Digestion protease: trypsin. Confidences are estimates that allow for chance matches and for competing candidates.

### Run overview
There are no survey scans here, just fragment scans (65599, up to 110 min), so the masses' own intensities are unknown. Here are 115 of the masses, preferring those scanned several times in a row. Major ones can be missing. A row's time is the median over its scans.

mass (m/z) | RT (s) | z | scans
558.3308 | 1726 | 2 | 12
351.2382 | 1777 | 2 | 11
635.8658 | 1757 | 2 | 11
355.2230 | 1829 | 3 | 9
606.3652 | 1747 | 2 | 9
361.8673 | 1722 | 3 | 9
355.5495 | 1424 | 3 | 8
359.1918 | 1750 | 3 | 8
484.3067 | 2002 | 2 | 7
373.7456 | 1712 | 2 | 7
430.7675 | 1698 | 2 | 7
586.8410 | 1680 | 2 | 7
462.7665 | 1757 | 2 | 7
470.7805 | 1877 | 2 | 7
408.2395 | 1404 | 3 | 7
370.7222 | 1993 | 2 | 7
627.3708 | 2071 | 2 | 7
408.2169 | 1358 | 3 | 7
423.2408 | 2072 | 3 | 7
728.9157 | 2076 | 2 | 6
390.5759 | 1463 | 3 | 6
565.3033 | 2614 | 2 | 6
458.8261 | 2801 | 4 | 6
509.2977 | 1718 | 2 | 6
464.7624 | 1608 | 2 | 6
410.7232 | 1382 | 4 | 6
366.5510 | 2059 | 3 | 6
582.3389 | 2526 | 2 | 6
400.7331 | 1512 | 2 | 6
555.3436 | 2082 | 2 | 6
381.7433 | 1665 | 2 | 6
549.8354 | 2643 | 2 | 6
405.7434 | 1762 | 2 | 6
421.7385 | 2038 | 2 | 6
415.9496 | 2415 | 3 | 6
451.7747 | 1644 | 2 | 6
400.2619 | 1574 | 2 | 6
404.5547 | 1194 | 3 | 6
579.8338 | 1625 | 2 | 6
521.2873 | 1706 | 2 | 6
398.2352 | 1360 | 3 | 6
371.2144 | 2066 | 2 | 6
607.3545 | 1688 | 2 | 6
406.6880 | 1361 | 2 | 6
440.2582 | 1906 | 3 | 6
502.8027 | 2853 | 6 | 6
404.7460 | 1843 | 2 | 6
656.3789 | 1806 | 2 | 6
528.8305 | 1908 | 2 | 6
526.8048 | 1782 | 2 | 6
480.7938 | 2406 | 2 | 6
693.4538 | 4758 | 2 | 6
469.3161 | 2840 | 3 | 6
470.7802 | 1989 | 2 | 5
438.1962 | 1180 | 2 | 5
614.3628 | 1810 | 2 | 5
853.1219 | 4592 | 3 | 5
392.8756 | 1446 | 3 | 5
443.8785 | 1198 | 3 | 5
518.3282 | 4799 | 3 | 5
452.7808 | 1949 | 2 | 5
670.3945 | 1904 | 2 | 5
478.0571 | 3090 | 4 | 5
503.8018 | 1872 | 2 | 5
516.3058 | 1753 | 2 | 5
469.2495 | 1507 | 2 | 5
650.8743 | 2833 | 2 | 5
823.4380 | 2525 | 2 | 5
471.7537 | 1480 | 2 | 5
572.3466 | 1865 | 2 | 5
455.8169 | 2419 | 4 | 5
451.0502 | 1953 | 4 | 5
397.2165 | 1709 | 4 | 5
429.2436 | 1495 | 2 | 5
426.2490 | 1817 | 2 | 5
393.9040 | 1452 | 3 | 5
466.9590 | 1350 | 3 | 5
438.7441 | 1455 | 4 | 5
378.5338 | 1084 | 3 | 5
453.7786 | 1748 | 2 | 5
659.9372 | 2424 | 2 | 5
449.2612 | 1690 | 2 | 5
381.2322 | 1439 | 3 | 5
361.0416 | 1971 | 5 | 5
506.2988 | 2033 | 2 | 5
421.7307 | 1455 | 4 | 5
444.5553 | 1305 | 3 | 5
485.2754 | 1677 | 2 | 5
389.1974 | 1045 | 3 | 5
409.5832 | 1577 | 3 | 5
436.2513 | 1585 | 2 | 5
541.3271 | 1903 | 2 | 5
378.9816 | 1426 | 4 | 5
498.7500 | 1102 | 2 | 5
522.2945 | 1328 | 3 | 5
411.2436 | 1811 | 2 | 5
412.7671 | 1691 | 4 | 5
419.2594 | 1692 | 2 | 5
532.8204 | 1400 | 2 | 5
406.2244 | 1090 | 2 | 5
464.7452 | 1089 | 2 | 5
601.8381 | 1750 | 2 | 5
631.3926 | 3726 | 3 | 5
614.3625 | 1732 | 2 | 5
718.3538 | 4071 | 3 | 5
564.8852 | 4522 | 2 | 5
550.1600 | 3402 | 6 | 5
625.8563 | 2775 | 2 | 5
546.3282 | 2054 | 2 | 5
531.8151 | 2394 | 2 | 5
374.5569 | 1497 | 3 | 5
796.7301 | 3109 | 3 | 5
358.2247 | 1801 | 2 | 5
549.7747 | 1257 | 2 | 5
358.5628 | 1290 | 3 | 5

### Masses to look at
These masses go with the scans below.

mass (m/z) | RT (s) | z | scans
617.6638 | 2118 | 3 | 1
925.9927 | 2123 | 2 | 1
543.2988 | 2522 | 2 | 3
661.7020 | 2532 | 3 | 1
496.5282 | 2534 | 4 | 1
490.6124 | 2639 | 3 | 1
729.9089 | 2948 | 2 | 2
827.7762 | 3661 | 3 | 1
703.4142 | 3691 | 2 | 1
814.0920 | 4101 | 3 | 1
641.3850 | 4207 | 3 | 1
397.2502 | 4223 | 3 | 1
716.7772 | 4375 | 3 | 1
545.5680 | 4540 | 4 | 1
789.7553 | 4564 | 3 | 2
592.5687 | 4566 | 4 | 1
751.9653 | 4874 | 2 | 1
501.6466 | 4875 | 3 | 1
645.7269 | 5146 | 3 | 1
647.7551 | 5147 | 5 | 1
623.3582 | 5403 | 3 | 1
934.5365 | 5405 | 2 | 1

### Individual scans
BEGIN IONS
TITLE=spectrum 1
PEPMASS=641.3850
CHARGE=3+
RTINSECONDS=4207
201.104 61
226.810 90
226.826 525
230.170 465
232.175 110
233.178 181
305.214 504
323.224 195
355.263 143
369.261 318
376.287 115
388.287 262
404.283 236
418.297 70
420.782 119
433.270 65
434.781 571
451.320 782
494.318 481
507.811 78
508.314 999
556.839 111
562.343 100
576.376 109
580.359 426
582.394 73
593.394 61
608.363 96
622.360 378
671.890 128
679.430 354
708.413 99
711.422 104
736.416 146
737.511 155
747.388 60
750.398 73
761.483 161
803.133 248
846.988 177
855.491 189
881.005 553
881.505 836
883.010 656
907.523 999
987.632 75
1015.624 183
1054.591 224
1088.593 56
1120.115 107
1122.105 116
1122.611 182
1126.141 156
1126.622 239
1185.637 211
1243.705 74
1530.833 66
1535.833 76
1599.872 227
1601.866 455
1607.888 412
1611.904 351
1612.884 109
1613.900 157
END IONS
Annotated peaks:
- 451.320: y1
- 580.359: y2
- 679.430: y3
- 907.523: y5
- 1054.591: y6
- 1185.637: y7
- 737.511: b1
- 369.261: b1(2+)
- 434.781: b2(2+)
- 1015.624: b3
- 508.314: b3(2+)
- 556.839: b4(2+)
- 1243.705: b5
- 622.360: b5(2+)
- 671.890: b6(2+)
- 736.416: b7(2+)
- 562.343: y2-H2O
- 987.632: a3
- 305.214: cleaved tag
What it could be:
  [TMTpro]-K[TMTpro]MFPMVEK[TMTpro] | 99%

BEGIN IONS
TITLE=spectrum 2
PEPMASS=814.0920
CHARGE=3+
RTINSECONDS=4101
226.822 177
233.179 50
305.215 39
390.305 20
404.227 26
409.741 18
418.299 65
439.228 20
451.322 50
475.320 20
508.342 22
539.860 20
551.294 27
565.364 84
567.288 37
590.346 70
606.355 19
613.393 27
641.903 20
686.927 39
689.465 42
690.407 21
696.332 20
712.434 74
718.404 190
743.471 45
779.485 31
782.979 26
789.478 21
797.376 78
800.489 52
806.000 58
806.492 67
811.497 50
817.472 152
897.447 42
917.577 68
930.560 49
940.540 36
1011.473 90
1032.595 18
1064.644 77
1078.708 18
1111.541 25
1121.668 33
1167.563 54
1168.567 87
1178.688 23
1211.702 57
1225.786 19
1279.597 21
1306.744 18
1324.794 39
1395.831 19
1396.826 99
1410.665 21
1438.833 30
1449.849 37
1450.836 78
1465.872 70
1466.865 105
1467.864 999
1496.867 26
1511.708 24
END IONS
Annotated peaks:
- 439.228: y3
- 567.288: y4
- 696.332: y5
- 797.376: y6
- 1011.473: y8
- 1167.563: y10
- 418.299: b1
- 475.320: b2
- 590.346: b3
- 718.404: b4
- 817.472: b5
- 930.560: b6
- 390.305: a1
- 690.407: a4
- 789.478: a5
- 305.215: cleaved tag
What it could be:
  [TMTpro]-IGDQVLTNQGVDVTEQYTR | 99%

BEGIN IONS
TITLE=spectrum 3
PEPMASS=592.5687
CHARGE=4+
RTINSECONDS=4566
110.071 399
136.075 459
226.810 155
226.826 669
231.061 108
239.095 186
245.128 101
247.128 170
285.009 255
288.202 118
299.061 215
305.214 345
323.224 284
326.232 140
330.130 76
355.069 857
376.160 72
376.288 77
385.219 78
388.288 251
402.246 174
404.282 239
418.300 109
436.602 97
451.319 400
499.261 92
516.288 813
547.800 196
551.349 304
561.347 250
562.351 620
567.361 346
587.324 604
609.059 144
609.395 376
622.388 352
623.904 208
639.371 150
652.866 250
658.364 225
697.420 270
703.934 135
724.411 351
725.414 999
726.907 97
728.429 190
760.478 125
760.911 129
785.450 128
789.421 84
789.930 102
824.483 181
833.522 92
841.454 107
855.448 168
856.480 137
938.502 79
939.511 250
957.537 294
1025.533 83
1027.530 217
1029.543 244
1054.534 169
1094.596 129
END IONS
Annotated peaks:
- 288.202: y2
- 402.246: y3
- 516.288: y4
- 587.324: y5
- 658.364: y6
- 404.282: b1
- 551.349: b2
- 622.388: b3
- 785.450: b4
- 856.480: b5
- 957.537: b6
- 1094.596: b7
- 547.800: b7(2+)
- 652.866: b9(2+)
- 855.448: b13(2+)
- 385.219: y3-NH3
- 499.261: y4-NH3
- 760.911: b11-H2O(2+)
- 789.421: b12-H2O(2+)
- 376.288: a1
- 110.071: Imm-H
- 136.075: Imm-Y
- 305.214: cleaved tag
- 789.930: b12-H2O(2+)+i
What it could be:
  [TMTpro]-VFAYATHPIFSGNAANNLR | 99%

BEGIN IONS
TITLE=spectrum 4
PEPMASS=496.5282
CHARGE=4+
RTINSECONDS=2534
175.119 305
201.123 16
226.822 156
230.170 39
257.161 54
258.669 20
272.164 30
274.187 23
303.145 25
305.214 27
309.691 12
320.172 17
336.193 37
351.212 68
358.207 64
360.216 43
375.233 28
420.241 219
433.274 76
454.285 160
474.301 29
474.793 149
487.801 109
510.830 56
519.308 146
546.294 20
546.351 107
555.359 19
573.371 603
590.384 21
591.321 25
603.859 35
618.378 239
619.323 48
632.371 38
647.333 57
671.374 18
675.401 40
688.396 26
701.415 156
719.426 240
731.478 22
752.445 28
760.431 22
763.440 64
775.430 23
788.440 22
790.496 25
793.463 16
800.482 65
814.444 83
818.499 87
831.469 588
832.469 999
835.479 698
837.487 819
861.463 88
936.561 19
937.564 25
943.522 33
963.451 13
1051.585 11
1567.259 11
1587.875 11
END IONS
Annotated peaks:
- 175.119: y1
- 454.285: y5(2+)
- 510.830: y6(2+)
- 546.351: y7(2+)
- 603.859: y8(2+)
- 632.371: y9(2+)
- 832.469: y13(2+)
- 320.172: b2
- 619.323: b5
- 963.451: b9
- 303.145: b2-NH3
- 591.321: a5
- 305.214: cleaved tag
What it could be:
  YRLGETGDAIAK[TMTpro]QTR | 99%

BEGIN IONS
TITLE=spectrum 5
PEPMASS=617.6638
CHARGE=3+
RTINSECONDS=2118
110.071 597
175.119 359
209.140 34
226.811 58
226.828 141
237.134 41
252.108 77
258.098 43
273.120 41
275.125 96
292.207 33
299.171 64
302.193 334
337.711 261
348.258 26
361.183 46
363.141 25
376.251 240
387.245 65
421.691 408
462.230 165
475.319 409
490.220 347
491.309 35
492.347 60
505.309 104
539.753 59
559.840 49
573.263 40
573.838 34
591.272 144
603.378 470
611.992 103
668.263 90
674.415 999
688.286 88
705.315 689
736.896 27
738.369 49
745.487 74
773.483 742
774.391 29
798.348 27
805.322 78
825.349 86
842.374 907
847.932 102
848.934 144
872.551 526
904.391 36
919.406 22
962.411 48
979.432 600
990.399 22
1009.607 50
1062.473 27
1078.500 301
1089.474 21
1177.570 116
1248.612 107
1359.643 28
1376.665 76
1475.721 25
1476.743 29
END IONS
Annotated peaks:
- 175.119: y1
- 361.183: y3
- 462.230: y4
- 591.272: y5
- 705.315: y6
- 842.374: y7
- 421.691: y7(2+)
- 979.432: y8
- 490.220: y8(2+)
- 1078.500: y9
- 539.753: y9(2+)
- 1177.570: y10
- 1248.612: y11
- 1376.665: y12
- 1475.721: y13
- 738.369: y13(2+)
- 376.251: b1
- 475.319: b2
- 603.378: b3
- 674.415: b4
- 773.483: b5
- 872.551: b6
- 1009.607: b7
- 505.309: b7(2+)
- 573.838: b8(2+)
- 273.120: y2-NH3
- 573.263: y5-H2O
- 688.286: y6-NH3
- 825.349: y7-NH3
- 962.411: y8-NH3
- 1359.643: y12-NH3
- 736.896: b11-H2O(2+)
- 348.258: a1
- 745.487: a5
- 611.992: prec-NH3(3+)
- 209.140: internal VH-CO
- 237.134: internal VH
- 252.108: internal HN
- 275.125: internal HH
- 299.171: internal VQA
- 110.071: Imm-H
What it could be:
  [TMTpro]-AVQAVVHHNETADR | 99%

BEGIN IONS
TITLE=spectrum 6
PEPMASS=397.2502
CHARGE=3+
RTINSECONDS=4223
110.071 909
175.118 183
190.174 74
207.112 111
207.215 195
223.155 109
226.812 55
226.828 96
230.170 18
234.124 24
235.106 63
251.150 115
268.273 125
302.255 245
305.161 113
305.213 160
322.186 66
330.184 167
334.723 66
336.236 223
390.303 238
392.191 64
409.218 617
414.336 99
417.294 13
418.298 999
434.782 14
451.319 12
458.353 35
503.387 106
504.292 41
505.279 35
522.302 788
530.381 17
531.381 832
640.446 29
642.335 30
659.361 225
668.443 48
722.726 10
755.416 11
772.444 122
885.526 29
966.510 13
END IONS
Annotated peaks:
- 175.118: y1
- 322.186: y2
- 409.218: y3
- 522.302: y4
- 659.361: y5
- 330.184: y5(2+)
- 772.444: y6
- 418.298: b1
- 531.381: b2
- 668.443: b3
- 334.723: b3(2+)
- 434.782: b5(2+)
- 305.161: y2-NH3
- 392.191: y3-NH3
- 504.292: y4-H2O
- 505.279: y4-NH3
- 642.335: y5-NH3
- 755.416: y6-NH3
- 390.303: a1
- 503.387: a2
- 640.446: a3
- 207.112: internal SF-CO
- 223.155: internal LH-CO
- 235.106: internal SF
- 251.150: internal LH
- 110.071: Imm-H
- 305.213: cleaved tag
What it could be:
  [TMTpro]-LLHISFR | 99%

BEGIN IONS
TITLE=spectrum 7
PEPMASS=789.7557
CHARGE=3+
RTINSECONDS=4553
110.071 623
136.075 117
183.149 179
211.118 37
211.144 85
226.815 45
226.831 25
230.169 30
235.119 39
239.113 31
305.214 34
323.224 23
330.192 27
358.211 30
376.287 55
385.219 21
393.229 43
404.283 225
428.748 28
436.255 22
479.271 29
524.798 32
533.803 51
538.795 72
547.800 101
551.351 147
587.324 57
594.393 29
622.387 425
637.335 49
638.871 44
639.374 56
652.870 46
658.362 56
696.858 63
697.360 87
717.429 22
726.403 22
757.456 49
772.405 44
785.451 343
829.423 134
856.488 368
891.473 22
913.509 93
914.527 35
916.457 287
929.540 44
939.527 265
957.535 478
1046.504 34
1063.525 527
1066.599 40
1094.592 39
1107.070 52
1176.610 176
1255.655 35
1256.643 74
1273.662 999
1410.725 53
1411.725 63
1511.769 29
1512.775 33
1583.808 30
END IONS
The same neutral mass as scan 3, in a different charge state and at about the same time. The peaks in common include that scan's b4, b5, b6, b7, b7(2+), b9(2+), y5 and y6.
Annotated peaks:
- 587.324: y5
- 658.362: y6
- 772.405: y7
- 829.423: y8
- 916.457: y9
- 1063.525: y10
- 1176.610: y11
- 1273.662: y12
- 637.335: y12(2+)
- 1410.725: y13
- 1511.769: y14
- 404.283: b1
- 551.351: b2
- 622.387: b3
- 785.451: b4
- 856.488: b5
- 957.535: b6
- 1094.592: b7
- 547.800: b7(2+)
- 652.870: b9(2+)
- 726.403: b10(2+)
- 385.219: y3-NH3
- 1046.504: y10-NH3
- 1255.655: y12-H2O
- 1256.643: y12-NH3
- 696.858: y13-H2O(2+)
- 939.527: b6-H2O
- 538.795: b7-H2O(2+)
- 376.287: a1
- 594.393: a3
- 757.456: a4
- 929.540: a6
- 1066.599: a7
- 183.149: internal PI-CO
- 211.118: internal TH-CO
- 211.144: internal PI
- 235.119: internal HP
- 239.113: internal TH
- 358.211: internal PIF
- 110.071: Imm-H
- 136.075: Imm-Y
- 305.214: cleaved tag
- 697.360: y13-H2O(2+)+i
- 1411.725: y13+i
- 1512.775: y14+i
What it could be:
  [TMTpro]-VFAYATHPIFSGNAANNLR | 99%

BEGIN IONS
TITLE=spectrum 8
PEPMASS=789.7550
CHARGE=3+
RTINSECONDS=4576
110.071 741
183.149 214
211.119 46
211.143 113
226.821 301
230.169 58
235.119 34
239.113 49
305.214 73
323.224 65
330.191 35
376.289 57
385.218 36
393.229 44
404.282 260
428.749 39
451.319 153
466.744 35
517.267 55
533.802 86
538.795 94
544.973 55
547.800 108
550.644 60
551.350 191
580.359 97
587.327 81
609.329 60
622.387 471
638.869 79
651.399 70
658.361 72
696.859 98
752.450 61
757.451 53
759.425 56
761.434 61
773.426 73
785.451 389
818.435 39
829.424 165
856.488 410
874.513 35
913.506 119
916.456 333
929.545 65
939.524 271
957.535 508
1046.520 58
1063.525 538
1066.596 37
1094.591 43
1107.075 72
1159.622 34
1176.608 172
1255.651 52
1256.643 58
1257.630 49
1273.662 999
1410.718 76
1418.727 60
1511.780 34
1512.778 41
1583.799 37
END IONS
Same precursor as scan 7 and at about the same time. Shared peaks include that scan's y6, y8, y9, y10, y11, y12, y13 and y14.
Annotated peaks:
- 587.327: y5
- 658.361: y6
- 829.424: y8
- 916.456: y9
- 1063.525: y10
- 1176.608: y11
- 1273.662: y12
- 1410.718: y13
- 1511.780: y14
- 404.282: b1
- 551.350: b2
- 622.387: b3
- 785.451: b4
- 856.488: b5
- 957.535: b6
- 1094.591: b7
- 547.800: b7(2+)
- 385.218: y3-NH3
- 1255.651: y12-H2O
- 1256.643: y12-NH3
- 696.859: y13-H2O(2+)
- 939.524: b6-H2O
- 538.795: b7-H2O(2+)
- 376.289: a1
- 757.451: a4
- 929.545: a6
- 1066.596: a7
- 183.149: internal PI-CO
- 211.119: internal TH-CO
- 211.143: internal PI
- 235.119: internal HP
- 239.113: internal TH
- 110.071: Imm-H
- 305.214: cleaved tag
- 1512.778: y14+i
What it could be:
  [TMTpro]-VFAYATHPIFSGNAANNLR | 99%

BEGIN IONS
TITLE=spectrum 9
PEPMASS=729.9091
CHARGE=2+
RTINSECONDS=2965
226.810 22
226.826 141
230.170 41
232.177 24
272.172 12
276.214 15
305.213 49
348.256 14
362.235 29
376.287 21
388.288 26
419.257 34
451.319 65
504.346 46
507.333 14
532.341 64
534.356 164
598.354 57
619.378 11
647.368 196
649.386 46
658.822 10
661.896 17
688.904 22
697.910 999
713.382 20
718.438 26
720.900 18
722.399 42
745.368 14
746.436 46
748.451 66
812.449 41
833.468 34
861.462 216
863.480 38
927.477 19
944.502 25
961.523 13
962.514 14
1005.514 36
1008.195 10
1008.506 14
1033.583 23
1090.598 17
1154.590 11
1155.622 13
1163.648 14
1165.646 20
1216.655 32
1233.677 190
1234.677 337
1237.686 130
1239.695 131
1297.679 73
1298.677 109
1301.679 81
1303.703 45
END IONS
Annotated peaks:
- 451.319: y1
- 598.354: y2
- 713.382: y3
- 812.449: y4
- 927.477: y5
- 362.235: b1
- 419.257: b2
- 532.341: b3
- 647.368: b4
- 746.436: b5
- 861.462: b6
- 1008.506: b7
- 534.356: y2-CH4SO
- 649.386: y3-CH4SO
- 748.451: y4-CH4SO
- 863.480: y5-CH4SO
- 1033.583: y7-CH4SO
- 944.502: b7-CH4SO
- 504.346: a3
- 718.438: a5
- 833.468: a6
- 697.910: prec-CH4SO(2+)
- 720.900: prec-H2O(2+)
- 305.213: cleaved tag
What it could be:
  [TMTpro]-GGIDVDM[Oxidation]K[TMTpro] | 99%

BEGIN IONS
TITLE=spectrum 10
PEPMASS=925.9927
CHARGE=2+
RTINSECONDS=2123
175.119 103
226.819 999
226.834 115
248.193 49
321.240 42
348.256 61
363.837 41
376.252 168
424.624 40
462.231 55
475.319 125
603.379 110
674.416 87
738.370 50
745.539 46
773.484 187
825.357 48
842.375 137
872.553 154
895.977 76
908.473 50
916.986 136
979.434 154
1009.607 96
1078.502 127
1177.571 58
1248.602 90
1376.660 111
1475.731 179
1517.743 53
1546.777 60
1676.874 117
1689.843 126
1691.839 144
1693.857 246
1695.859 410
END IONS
The same neutral mass as scan 5, in a different charge state and at about the same time. The peaks in common include scan 5's y7, y8, y9, y10, y11, y12, y13 and y13(2+).
Annotated peaks:
- 175.119: y1
- 462.231: y4
- 842.375: y7
- 979.434: y8
- 1078.502: y9
- 1177.571: y10
- 1248.602: y11
- 1376.660: y12
- 1475.731: y13
- 738.370: y13(2+)
- 376.252: b1
- 475.319: b2
- 603.379: b3
- 674.416: b4
- 773.484: b5
- 872.553: b6
- 1009.607: b7
- 1676.874: b13
- 348.256: a1
- 916.986: prec-H2O(2+)
What it could be:
  [TMTpro]-AVQAVVHHNETADR | 99%

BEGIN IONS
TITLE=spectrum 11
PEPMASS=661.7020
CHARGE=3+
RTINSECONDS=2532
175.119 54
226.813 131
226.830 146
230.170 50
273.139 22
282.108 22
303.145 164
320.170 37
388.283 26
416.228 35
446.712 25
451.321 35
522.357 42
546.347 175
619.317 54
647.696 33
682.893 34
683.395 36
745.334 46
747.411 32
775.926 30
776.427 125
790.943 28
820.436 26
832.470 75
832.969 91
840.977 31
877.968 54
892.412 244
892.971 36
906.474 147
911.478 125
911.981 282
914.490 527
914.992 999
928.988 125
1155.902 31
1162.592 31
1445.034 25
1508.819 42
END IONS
Same neutral mass as scan 4, in a different charge state and at about the same time. Shared peaks include that scan's b2, b5, y1, y7(2+) and y13(2+).
Annotated peaks:
- 175.119: y1
- 546.347: y7(2+)
- 682.893: y10(2+)
- 747.411: y11(2+)
- 775.926: y12(2+)
- 832.470: y13(2+)
- 320.170: b2
- 619.317: b5
- 892.412: b8
- 446.712: b8(2+)
- 303.145: b2-NH3
- 416.228: b3-NH3
- 683.395: y10(2+)+i
- 832.969: y13(2+)+i
What it could be:
  YRLGETGDAIAK[TMTpro]QTR | 90%

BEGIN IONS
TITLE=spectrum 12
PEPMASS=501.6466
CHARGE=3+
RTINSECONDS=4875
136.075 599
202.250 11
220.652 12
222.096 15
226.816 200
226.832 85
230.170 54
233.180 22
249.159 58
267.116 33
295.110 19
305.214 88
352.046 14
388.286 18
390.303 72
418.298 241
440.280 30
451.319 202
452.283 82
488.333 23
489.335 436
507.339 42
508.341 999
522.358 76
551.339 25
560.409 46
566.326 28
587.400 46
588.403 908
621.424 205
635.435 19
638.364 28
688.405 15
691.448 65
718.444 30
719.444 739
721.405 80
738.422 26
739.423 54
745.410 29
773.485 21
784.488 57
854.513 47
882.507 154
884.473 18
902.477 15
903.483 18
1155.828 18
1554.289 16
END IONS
Annotated peaks:
- 451.319: y1
- 508.341: y2
- 621.424: y3
- 784.488: y4
- 418.298: b1
- 489.335: b2
- 588.403: b3
- 719.444: b4
- 882.507: b5
- 390.303: a1
- 560.409: a3
- 691.448: a4
- 854.513: a5
- 267.116: internal MY-CO
- 295.110: internal MY
- 136.075: Imm-Y
- 305.214: cleaved tag
What it could be:
  [TMTpro]-IAVMYLGK[TMTpro] | 99%

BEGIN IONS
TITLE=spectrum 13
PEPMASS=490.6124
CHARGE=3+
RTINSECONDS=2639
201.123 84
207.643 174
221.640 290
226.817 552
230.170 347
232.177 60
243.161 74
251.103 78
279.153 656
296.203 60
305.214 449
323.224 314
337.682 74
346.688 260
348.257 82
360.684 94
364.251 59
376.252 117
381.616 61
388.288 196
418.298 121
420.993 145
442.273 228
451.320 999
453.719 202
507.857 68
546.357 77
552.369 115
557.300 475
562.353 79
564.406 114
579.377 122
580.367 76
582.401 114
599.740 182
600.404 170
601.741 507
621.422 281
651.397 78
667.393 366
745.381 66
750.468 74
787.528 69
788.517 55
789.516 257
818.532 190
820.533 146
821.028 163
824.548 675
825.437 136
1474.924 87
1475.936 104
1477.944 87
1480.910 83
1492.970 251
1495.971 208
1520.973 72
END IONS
Annotated peaks:
- 451.320: y1
- 564.406: y2
- 621.422: y3
- 750.468: y4
- 442.273: b1
- 221.640: b1(2+)
- 557.300: b2
- 279.153: b2(2+)
- 360.684: b3(2+)
- 453.719: b5(2+)
- 305.214: cleaved tag
What it could be:
  [TMTpro]-HDYEGLK[TMTpro] | 99%

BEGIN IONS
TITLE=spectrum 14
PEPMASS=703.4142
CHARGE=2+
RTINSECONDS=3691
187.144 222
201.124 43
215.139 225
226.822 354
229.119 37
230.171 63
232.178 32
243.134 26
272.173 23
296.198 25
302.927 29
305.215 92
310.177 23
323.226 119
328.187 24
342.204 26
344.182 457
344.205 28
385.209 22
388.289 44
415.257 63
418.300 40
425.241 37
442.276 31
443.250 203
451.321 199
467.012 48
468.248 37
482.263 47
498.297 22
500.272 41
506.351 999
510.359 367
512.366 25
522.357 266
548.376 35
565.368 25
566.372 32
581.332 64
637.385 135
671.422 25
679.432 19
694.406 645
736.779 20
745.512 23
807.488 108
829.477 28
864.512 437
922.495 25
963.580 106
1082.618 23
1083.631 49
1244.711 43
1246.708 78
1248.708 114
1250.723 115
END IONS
Annotated peaks:
- 451.321: y1
- 522.357: y2
- 637.385: y3
- 694.406: y4
- 807.488: y5
- 864.512: y6
- 963.580: y7
- 215.139: b2
- 344.182: b3
- 443.250: b4
- 425.241: b4-H2O
- 581.332: b6-H2O
- 187.144: a2
- 415.257: a4
- 201.124: internal EV-CO
- 229.119: internal EV
- 243.134: internal IE
- 310.177: internal EVV-H2O
- 328.187: internal EVV
- 342.204: internal IEV
- 385.209: internal EVVG
- 305.215: cleaved tag
What it could be:
  TIEVVGIGDAK[TMTpro] | 99%

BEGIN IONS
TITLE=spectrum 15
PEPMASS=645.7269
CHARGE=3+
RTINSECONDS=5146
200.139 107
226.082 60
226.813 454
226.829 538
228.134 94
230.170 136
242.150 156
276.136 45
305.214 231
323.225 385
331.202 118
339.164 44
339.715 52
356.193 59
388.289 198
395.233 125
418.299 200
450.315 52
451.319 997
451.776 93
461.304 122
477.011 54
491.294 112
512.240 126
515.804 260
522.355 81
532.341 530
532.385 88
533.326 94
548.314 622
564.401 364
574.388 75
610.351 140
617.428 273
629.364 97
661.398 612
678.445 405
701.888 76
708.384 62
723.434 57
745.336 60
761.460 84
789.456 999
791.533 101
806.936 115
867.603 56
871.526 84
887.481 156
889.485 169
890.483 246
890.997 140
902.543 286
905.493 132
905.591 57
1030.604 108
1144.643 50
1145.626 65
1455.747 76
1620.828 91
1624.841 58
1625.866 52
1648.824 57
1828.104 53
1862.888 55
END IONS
Annotated peaks:
- 451.319: y1
- 564.401: y2
- 678.445: y3
- 791.533: y4
- 491.294: b1
- 548.314: b2
- 661.398: b3
- 789.456: b4
- 902.543: b5
- 1030.604: b6
- 1144.643: b7
- 761.460: a4
- 200.139: internal NL-CO
- 228.134: internal NL
- 242.150: internal LQ
- 356.193: internal LQN
- 305.214: cleaved tag
What it could be:
  [TMTpro]-WGLQLQNLNLK[TMTpro] | 95%

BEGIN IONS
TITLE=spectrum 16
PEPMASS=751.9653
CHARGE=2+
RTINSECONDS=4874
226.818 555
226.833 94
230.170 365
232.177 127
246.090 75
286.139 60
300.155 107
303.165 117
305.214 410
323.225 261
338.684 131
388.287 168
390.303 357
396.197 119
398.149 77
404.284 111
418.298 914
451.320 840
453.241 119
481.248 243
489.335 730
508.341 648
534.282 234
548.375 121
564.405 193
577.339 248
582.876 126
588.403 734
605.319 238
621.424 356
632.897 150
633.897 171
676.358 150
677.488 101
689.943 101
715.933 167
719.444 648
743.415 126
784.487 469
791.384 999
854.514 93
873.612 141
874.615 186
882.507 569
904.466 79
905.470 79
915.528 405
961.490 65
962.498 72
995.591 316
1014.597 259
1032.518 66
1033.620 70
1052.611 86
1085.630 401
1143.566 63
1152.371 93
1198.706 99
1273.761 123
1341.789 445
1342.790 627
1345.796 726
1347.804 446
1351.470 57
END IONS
Same neutral mass as scan 12, in a different charge state and at about the same time. Shared peaks include scan 12's b2, b3, b4, b5, y1, y2, y3 and y4.
Annotated peaks:
- 451.320: y1
- 508.341: y2
- 621.424: y3
- 784.487: y4
- 915.528: y5
- 1014.597: y6
- 1085.630: y7
- 418.298: b1
- 489.335: b2
- 588.403: b3
- 719.444: b4
- 882.507: b5
- 995.591: b6
- 1052.611: b7
- 390.303: a1
- 854.514: a5
- 305.214: cleaved tag
What it could be:
  [TMTpro]-IAVMYLGK[TMTpro] | 99%

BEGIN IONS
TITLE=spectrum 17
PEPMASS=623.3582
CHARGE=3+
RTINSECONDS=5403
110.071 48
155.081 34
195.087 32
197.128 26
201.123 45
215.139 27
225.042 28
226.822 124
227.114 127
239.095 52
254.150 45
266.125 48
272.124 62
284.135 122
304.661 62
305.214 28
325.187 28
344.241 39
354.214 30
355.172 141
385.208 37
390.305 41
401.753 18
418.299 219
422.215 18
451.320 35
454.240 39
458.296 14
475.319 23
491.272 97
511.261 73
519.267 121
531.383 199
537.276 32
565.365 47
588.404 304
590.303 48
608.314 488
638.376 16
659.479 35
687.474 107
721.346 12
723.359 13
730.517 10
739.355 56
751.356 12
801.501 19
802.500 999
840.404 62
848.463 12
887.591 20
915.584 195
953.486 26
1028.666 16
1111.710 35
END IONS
Annotated peaks:
- 227.114: y2
- 284.135: y3
- 355.172: y4
- 454.240: y5
- 511.261: y6
- 608.314: y7
- 304.661: y7(2+)
- 739.355: y8
- 840.404: y9
- 953.486: y10
- 418.299: b1
- 531.383: b2
- 588.404: b3
- 687.474: b4
- 802.500: b5
- 915.584: b6
- 1028.666: b7
- 266.125: y3-H2O
- 1111.710: b8-H2O
- 390.305: a1
- 659.479: a4
- 887.591: a6
- 155.081: internal PG
- 195.087: internal GH
- 197.128: internal LT-H2O
- 215.139: internal LT
- 254.150: internal PGV
- 272.124: internal GVD
- 325.187: internal PGVA
- 385.208: internal IGVD
- 519.267: internal PGVAGH
- 110.071: Imm-H
- 305.214: cleaved tag
What it could be:
  [TMTpro]-LIGVDILTMPGVAGHA | 99%

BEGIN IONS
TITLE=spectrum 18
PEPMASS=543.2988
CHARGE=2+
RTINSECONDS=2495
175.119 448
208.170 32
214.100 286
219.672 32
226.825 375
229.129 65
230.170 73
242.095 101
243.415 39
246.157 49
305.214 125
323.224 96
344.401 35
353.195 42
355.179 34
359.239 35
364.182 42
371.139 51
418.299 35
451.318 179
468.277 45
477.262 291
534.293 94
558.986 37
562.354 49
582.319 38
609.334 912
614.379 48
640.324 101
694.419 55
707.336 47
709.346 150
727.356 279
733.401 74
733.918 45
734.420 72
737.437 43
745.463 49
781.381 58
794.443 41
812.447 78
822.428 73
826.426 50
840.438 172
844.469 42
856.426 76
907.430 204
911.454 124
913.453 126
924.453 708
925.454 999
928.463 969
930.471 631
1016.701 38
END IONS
Annotated peaks:
- 175.119: y1
- 246.157: y2
- 359.239: y3
- 609.334: y5
- 477.262: b2
- 640.324: b3
- 727.356: b4
- 840.438: b5
- 229.129: y2-NH3
- 707.336: y6-NH3
- 709.346: b4-H2O
- 822.428: b5-H2O
- 812.447: a5
- 534.293: prec-H2O(2+)
- 305.214: cleaved tag
What it could be:
  [TMTpro]-GDYSLAR | 70%

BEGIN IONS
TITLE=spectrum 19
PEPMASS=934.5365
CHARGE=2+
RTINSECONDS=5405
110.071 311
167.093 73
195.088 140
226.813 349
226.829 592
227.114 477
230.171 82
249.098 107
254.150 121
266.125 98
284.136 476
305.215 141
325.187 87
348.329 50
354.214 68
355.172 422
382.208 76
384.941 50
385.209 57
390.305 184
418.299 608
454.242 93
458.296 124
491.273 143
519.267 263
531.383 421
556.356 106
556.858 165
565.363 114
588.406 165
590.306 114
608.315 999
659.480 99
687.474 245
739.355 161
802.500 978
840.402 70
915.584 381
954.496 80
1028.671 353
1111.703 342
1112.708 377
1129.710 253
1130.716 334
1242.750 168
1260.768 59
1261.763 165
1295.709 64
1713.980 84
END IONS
Same neutral mass as scan 17, at another charge and at about the same time. Recurring here: that scan's b7, y2, y3, y4, y5, y7, y8 and y9.
Annotated peaks:
- 227.114: y2
- 284.136: y3
- 355.172: y4
- 454.242: y5
- 608.315: y7
- 739.355: y8
- 840.402: y9
- 418.299: b1
- 531.383: b2
- 588.406: b3
- 687.474: b4
- 802.500: b5
- 915.584: b6
- 1028.671: b7
- 1129.710: b8
- 1260.768: b9
- 266.125: y3-H2O
- 1111.703: b8-H2O
- 1242.750: b9-H2O
- 390.305: a1
- 659.480: a4
- 167.093: internal GH-CO
- 195.088: internal GH
- 254.150: internal PGV
- 325.187: internal PGVA
- 382.208: internal PGVAG
- 385.209: internal IGVD
- 519.267: internal PGVAGH
- 110.071: Imm-H
- 305.215: cleaved tag
- 1112.708: b8-H2O+i
- 1130.716: b8+i
What it could be:
  [TMTpro]-LIGVDILTMPGVAGHA | 99%

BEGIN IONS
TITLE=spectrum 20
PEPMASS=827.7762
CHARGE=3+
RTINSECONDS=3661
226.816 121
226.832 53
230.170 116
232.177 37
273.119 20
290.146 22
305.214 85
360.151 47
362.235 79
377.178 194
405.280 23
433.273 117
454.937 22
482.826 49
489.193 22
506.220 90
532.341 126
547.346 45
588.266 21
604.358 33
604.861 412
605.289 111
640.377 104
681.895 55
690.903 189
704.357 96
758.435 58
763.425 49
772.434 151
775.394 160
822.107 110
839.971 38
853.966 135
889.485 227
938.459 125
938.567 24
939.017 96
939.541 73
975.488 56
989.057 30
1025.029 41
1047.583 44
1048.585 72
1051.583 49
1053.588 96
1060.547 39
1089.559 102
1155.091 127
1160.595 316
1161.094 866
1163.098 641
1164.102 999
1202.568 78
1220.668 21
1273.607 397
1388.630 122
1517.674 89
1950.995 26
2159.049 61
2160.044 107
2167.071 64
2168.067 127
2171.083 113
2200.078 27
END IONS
Annotated peaks:
- 290.146: y2
- 377.178: y3
- 506.220: y4
- 605.289: y5
- 704.357: y6
- 775.394: y7
- 938.459: y8
- 1202.568: y10
- 1273.607: y11
- 1388.630: y12
- 1517.674: y13
- 975.488: y14(2+)
- 1025.029: y15(2+)
- 1060.547: y16(2+)
- 362.235: b1
- 433.273: b2
- 532.341: b3
- 482.826: b4(2+)
- 547.346: b5(2+)
- 604.861: b6(2+)
- 640.377: b7(2+)
- 690.903: b8(2+)
- 772.434: b9(2+)
- 853.966: b10(2+)
- 889.485: b11(2+)
- 939.017: b12(2+)
- 273.119: y2-NH3
- 360.151: y3-NH3
- 489.193: y4-NH3
- 588.266: y5-NH3
- 681.895: b8-H2O(2+)
- 763.425: b9-H2O(2+)
- 405.280: a2
- 822.107: prec-NH3(3+)
- 305.214: cleaved tag
What it could be:
  [TMTpro]-GAVK[TMTpro]EDATYYAVVESDR | 99%

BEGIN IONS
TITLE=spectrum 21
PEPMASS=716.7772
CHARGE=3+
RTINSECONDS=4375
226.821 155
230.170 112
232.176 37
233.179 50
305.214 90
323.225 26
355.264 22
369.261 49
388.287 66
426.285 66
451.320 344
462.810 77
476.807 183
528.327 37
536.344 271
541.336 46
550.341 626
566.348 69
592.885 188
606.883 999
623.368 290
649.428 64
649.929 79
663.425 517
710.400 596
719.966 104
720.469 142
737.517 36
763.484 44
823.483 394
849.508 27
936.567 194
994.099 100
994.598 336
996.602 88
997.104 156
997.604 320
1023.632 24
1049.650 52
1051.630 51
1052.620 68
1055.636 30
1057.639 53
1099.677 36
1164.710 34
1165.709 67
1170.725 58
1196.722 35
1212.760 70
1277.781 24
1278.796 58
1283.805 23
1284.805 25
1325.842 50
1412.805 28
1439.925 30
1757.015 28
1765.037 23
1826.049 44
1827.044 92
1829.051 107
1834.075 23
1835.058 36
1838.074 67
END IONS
Annotated peaks:
- 451.320: y1
- 566.348: y2
- 623.368: y3
- 710.400: y4
- 823.483: y5
- 936.567: y6
- 1049.650: y7
- 1196.722: y8
- 737.517: b1
- 369.261: b1(2+)
- 426.285: b2(2+)
- 476.807: b3(2+)
- 1099.677: b4
- 550.341: b4(2+)
- 1212.760: b5
- 606.883: b5(2+)
- 1325.842: b6
- 663.425: b6(2+)
- 719.966: b7(2+)
- 763.484: b8(2+)
- 849.508: b10(2+)
- 541.336: b4-H2O(2+)
- 305.214: cleaved tag
- 720.469: b7(2+)+i
What it could be:
  [TMTpro]-K[TMTpro]NTFLIISGDK[TMTpro] | 99%

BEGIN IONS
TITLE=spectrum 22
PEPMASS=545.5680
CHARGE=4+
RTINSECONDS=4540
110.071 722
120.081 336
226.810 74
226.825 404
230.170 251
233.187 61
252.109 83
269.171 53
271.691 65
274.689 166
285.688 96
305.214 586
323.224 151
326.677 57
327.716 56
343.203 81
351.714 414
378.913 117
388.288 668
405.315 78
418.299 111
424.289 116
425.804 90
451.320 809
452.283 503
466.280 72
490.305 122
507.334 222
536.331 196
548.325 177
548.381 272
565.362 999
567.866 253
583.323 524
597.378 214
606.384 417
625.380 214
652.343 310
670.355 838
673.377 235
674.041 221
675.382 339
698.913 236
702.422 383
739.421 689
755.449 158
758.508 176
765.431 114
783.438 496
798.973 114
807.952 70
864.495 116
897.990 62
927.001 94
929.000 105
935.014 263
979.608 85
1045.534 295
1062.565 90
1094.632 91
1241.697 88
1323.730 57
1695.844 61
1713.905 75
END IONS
Annotated peaks:
- 451.320: y1
- 565.362: y2
- 702.422: y3
- 351.714: y3(2+)
- 567.866: y4(2+)
- 378.913: y4(3+)
- 625.380: y5(2+)
- 698.913: y6(2+)
- 466.280: y6(3+)
- 755.449: y7(2+)
- 798.973: y8(2+)
- 864.495: y9(2+)
- 452.283: b1
- 583.323: b2
- 670.355: b3
- 783.438: b4
- 1045.534: b6
- 739.421: b7(2+)
- 807.952: b8(2+)
- 343.203: y3-NH3(2+)
- 652.343: b3-H2O
- 765.431: b4-H2O
- 424.289: a1
- 252.109: internal HN
- 110.071: Imm-H
- 120.081: Imm-F
- 305.214: cleaved tag
What it could be:
  [TMTpro]-FMSLFDK[TMTpro]HNK[TMTpro] | 99%

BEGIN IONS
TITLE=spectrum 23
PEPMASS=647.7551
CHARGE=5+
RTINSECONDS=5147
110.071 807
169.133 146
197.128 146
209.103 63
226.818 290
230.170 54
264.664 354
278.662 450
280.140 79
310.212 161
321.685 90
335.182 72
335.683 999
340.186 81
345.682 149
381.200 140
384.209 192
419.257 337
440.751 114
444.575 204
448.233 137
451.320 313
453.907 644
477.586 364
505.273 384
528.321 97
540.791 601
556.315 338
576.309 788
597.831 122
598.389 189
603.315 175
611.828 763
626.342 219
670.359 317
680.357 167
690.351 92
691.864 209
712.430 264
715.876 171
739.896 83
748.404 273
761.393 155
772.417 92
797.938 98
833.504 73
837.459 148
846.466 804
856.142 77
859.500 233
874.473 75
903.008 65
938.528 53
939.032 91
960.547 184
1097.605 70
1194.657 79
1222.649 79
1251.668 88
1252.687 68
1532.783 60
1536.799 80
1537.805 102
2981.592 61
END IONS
Annotated peaks:
- 451.320: y1
- 598.389: y2
- 712.430: y3
- 859.500: y4
- 960.547: y5
- 1097.605: y6
- 1194.657: y7
- 597.831: y7(2+)
- 1251.668: y8
- 626.342: y8(2+)
- 691.864: y9(2+)
- 748.404: y10(2+)
- 797.938: y11(2+)
- 846.466: y12(2+)
- 903.008: y13(2+)
- 938.528: y14(2+)
- 419.257: b2
- 556.315: b3
- 278.662: b3(2+)
- 670.359: b4
- 335.683: b4(2+)
- 384.209: b5(2+)
- 440.751: b6(2+)
- 505.273: b7(2+)
- 540.791: b8(2+)
- 576.309: b9(2+)
- 1222.649: b10
- 611.828: b10(2+)
- 680.357: b11(2+)
- 453.907: b11(3+)
- 715.876: b12(2+)
- 477.586: b12(3+)
- 772.417: b13(2+)
- 739.896: y10-NH3(2+)
- 837.459: y12-H2O(2+)
- 603.315: b10-NH3(2+)
- 528.321: a3
- 169.133: internal PV-CO
- 197.128: internal PV
- 209.103: internal AH
- 280.140: internal AAH
- 310.212: internal IPV
- 340.186: internal PLE
- 110.071: Imm-H
- 939.032: y14(2+)+i
What it could be:
  [TMTpro]-GGHNPLEAAAHAIPVLMGPHTFNFK[TMTpro] | 99%

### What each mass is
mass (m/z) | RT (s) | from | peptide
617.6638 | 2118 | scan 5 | [TMTpro]-AVQAVVHHNETADR
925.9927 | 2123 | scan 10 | [TMTpro]-AVQAVVHHNETADR
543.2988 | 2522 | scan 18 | [TMTpro]-GDYSLAR (uncertain)
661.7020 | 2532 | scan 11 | YRLGETGDAIAK[TMTpro]QTR
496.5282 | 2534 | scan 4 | YRLGETGDAIAK[TMTpro]QTR
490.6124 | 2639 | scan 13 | [TMTpro]-HDYEGLK[TMTpro]
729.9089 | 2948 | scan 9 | [TMTpro]-GGIDVDM[Oxidation]K[TMTpro]
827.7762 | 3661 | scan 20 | [TMTpro]-GAVK[TMTpro]EDATYYAVVESDR
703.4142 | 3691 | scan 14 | TIEVVGIGDAK[TMTpro]
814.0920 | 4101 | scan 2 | [TMTpro]-IGDQVLTNQGVDVTEQYTR
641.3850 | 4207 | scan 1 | [TMTpro]-K[TMTpro]MFPMVEK[TMTpro]
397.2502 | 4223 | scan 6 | [TMTpro]-LLHISFR
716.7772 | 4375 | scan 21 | [TMTpro]-K[TMTpro]NTFLIISGDK[TMTpro]
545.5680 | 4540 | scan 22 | [TMTpro]-FMSLFDK[TMTpro]HNK[TMTpro]
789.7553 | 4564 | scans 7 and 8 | [TMTpro]-VFAYATHPIFSGNAANNLR
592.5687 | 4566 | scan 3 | [TMTpro]-VFAYATHPIFSGNAANNLR
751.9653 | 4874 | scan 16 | [TMTpro]-IAVMYLGK[TMTpro]
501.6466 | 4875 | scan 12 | [TMTpro]-IAVMYLGK[TMTpro]
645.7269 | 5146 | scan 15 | [TMTpro]-WGLQLQNLNLK[TMTpro]
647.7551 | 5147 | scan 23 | [TMTpro]-GGHNPLEAAAHAIPVLMGPHTFNFK[TMTpro]
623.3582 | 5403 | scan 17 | [TMTpro]-LIGVDILTMPGVAGHA
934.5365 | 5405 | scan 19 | [TMTpro]-LIGVDILTMPGVAGHA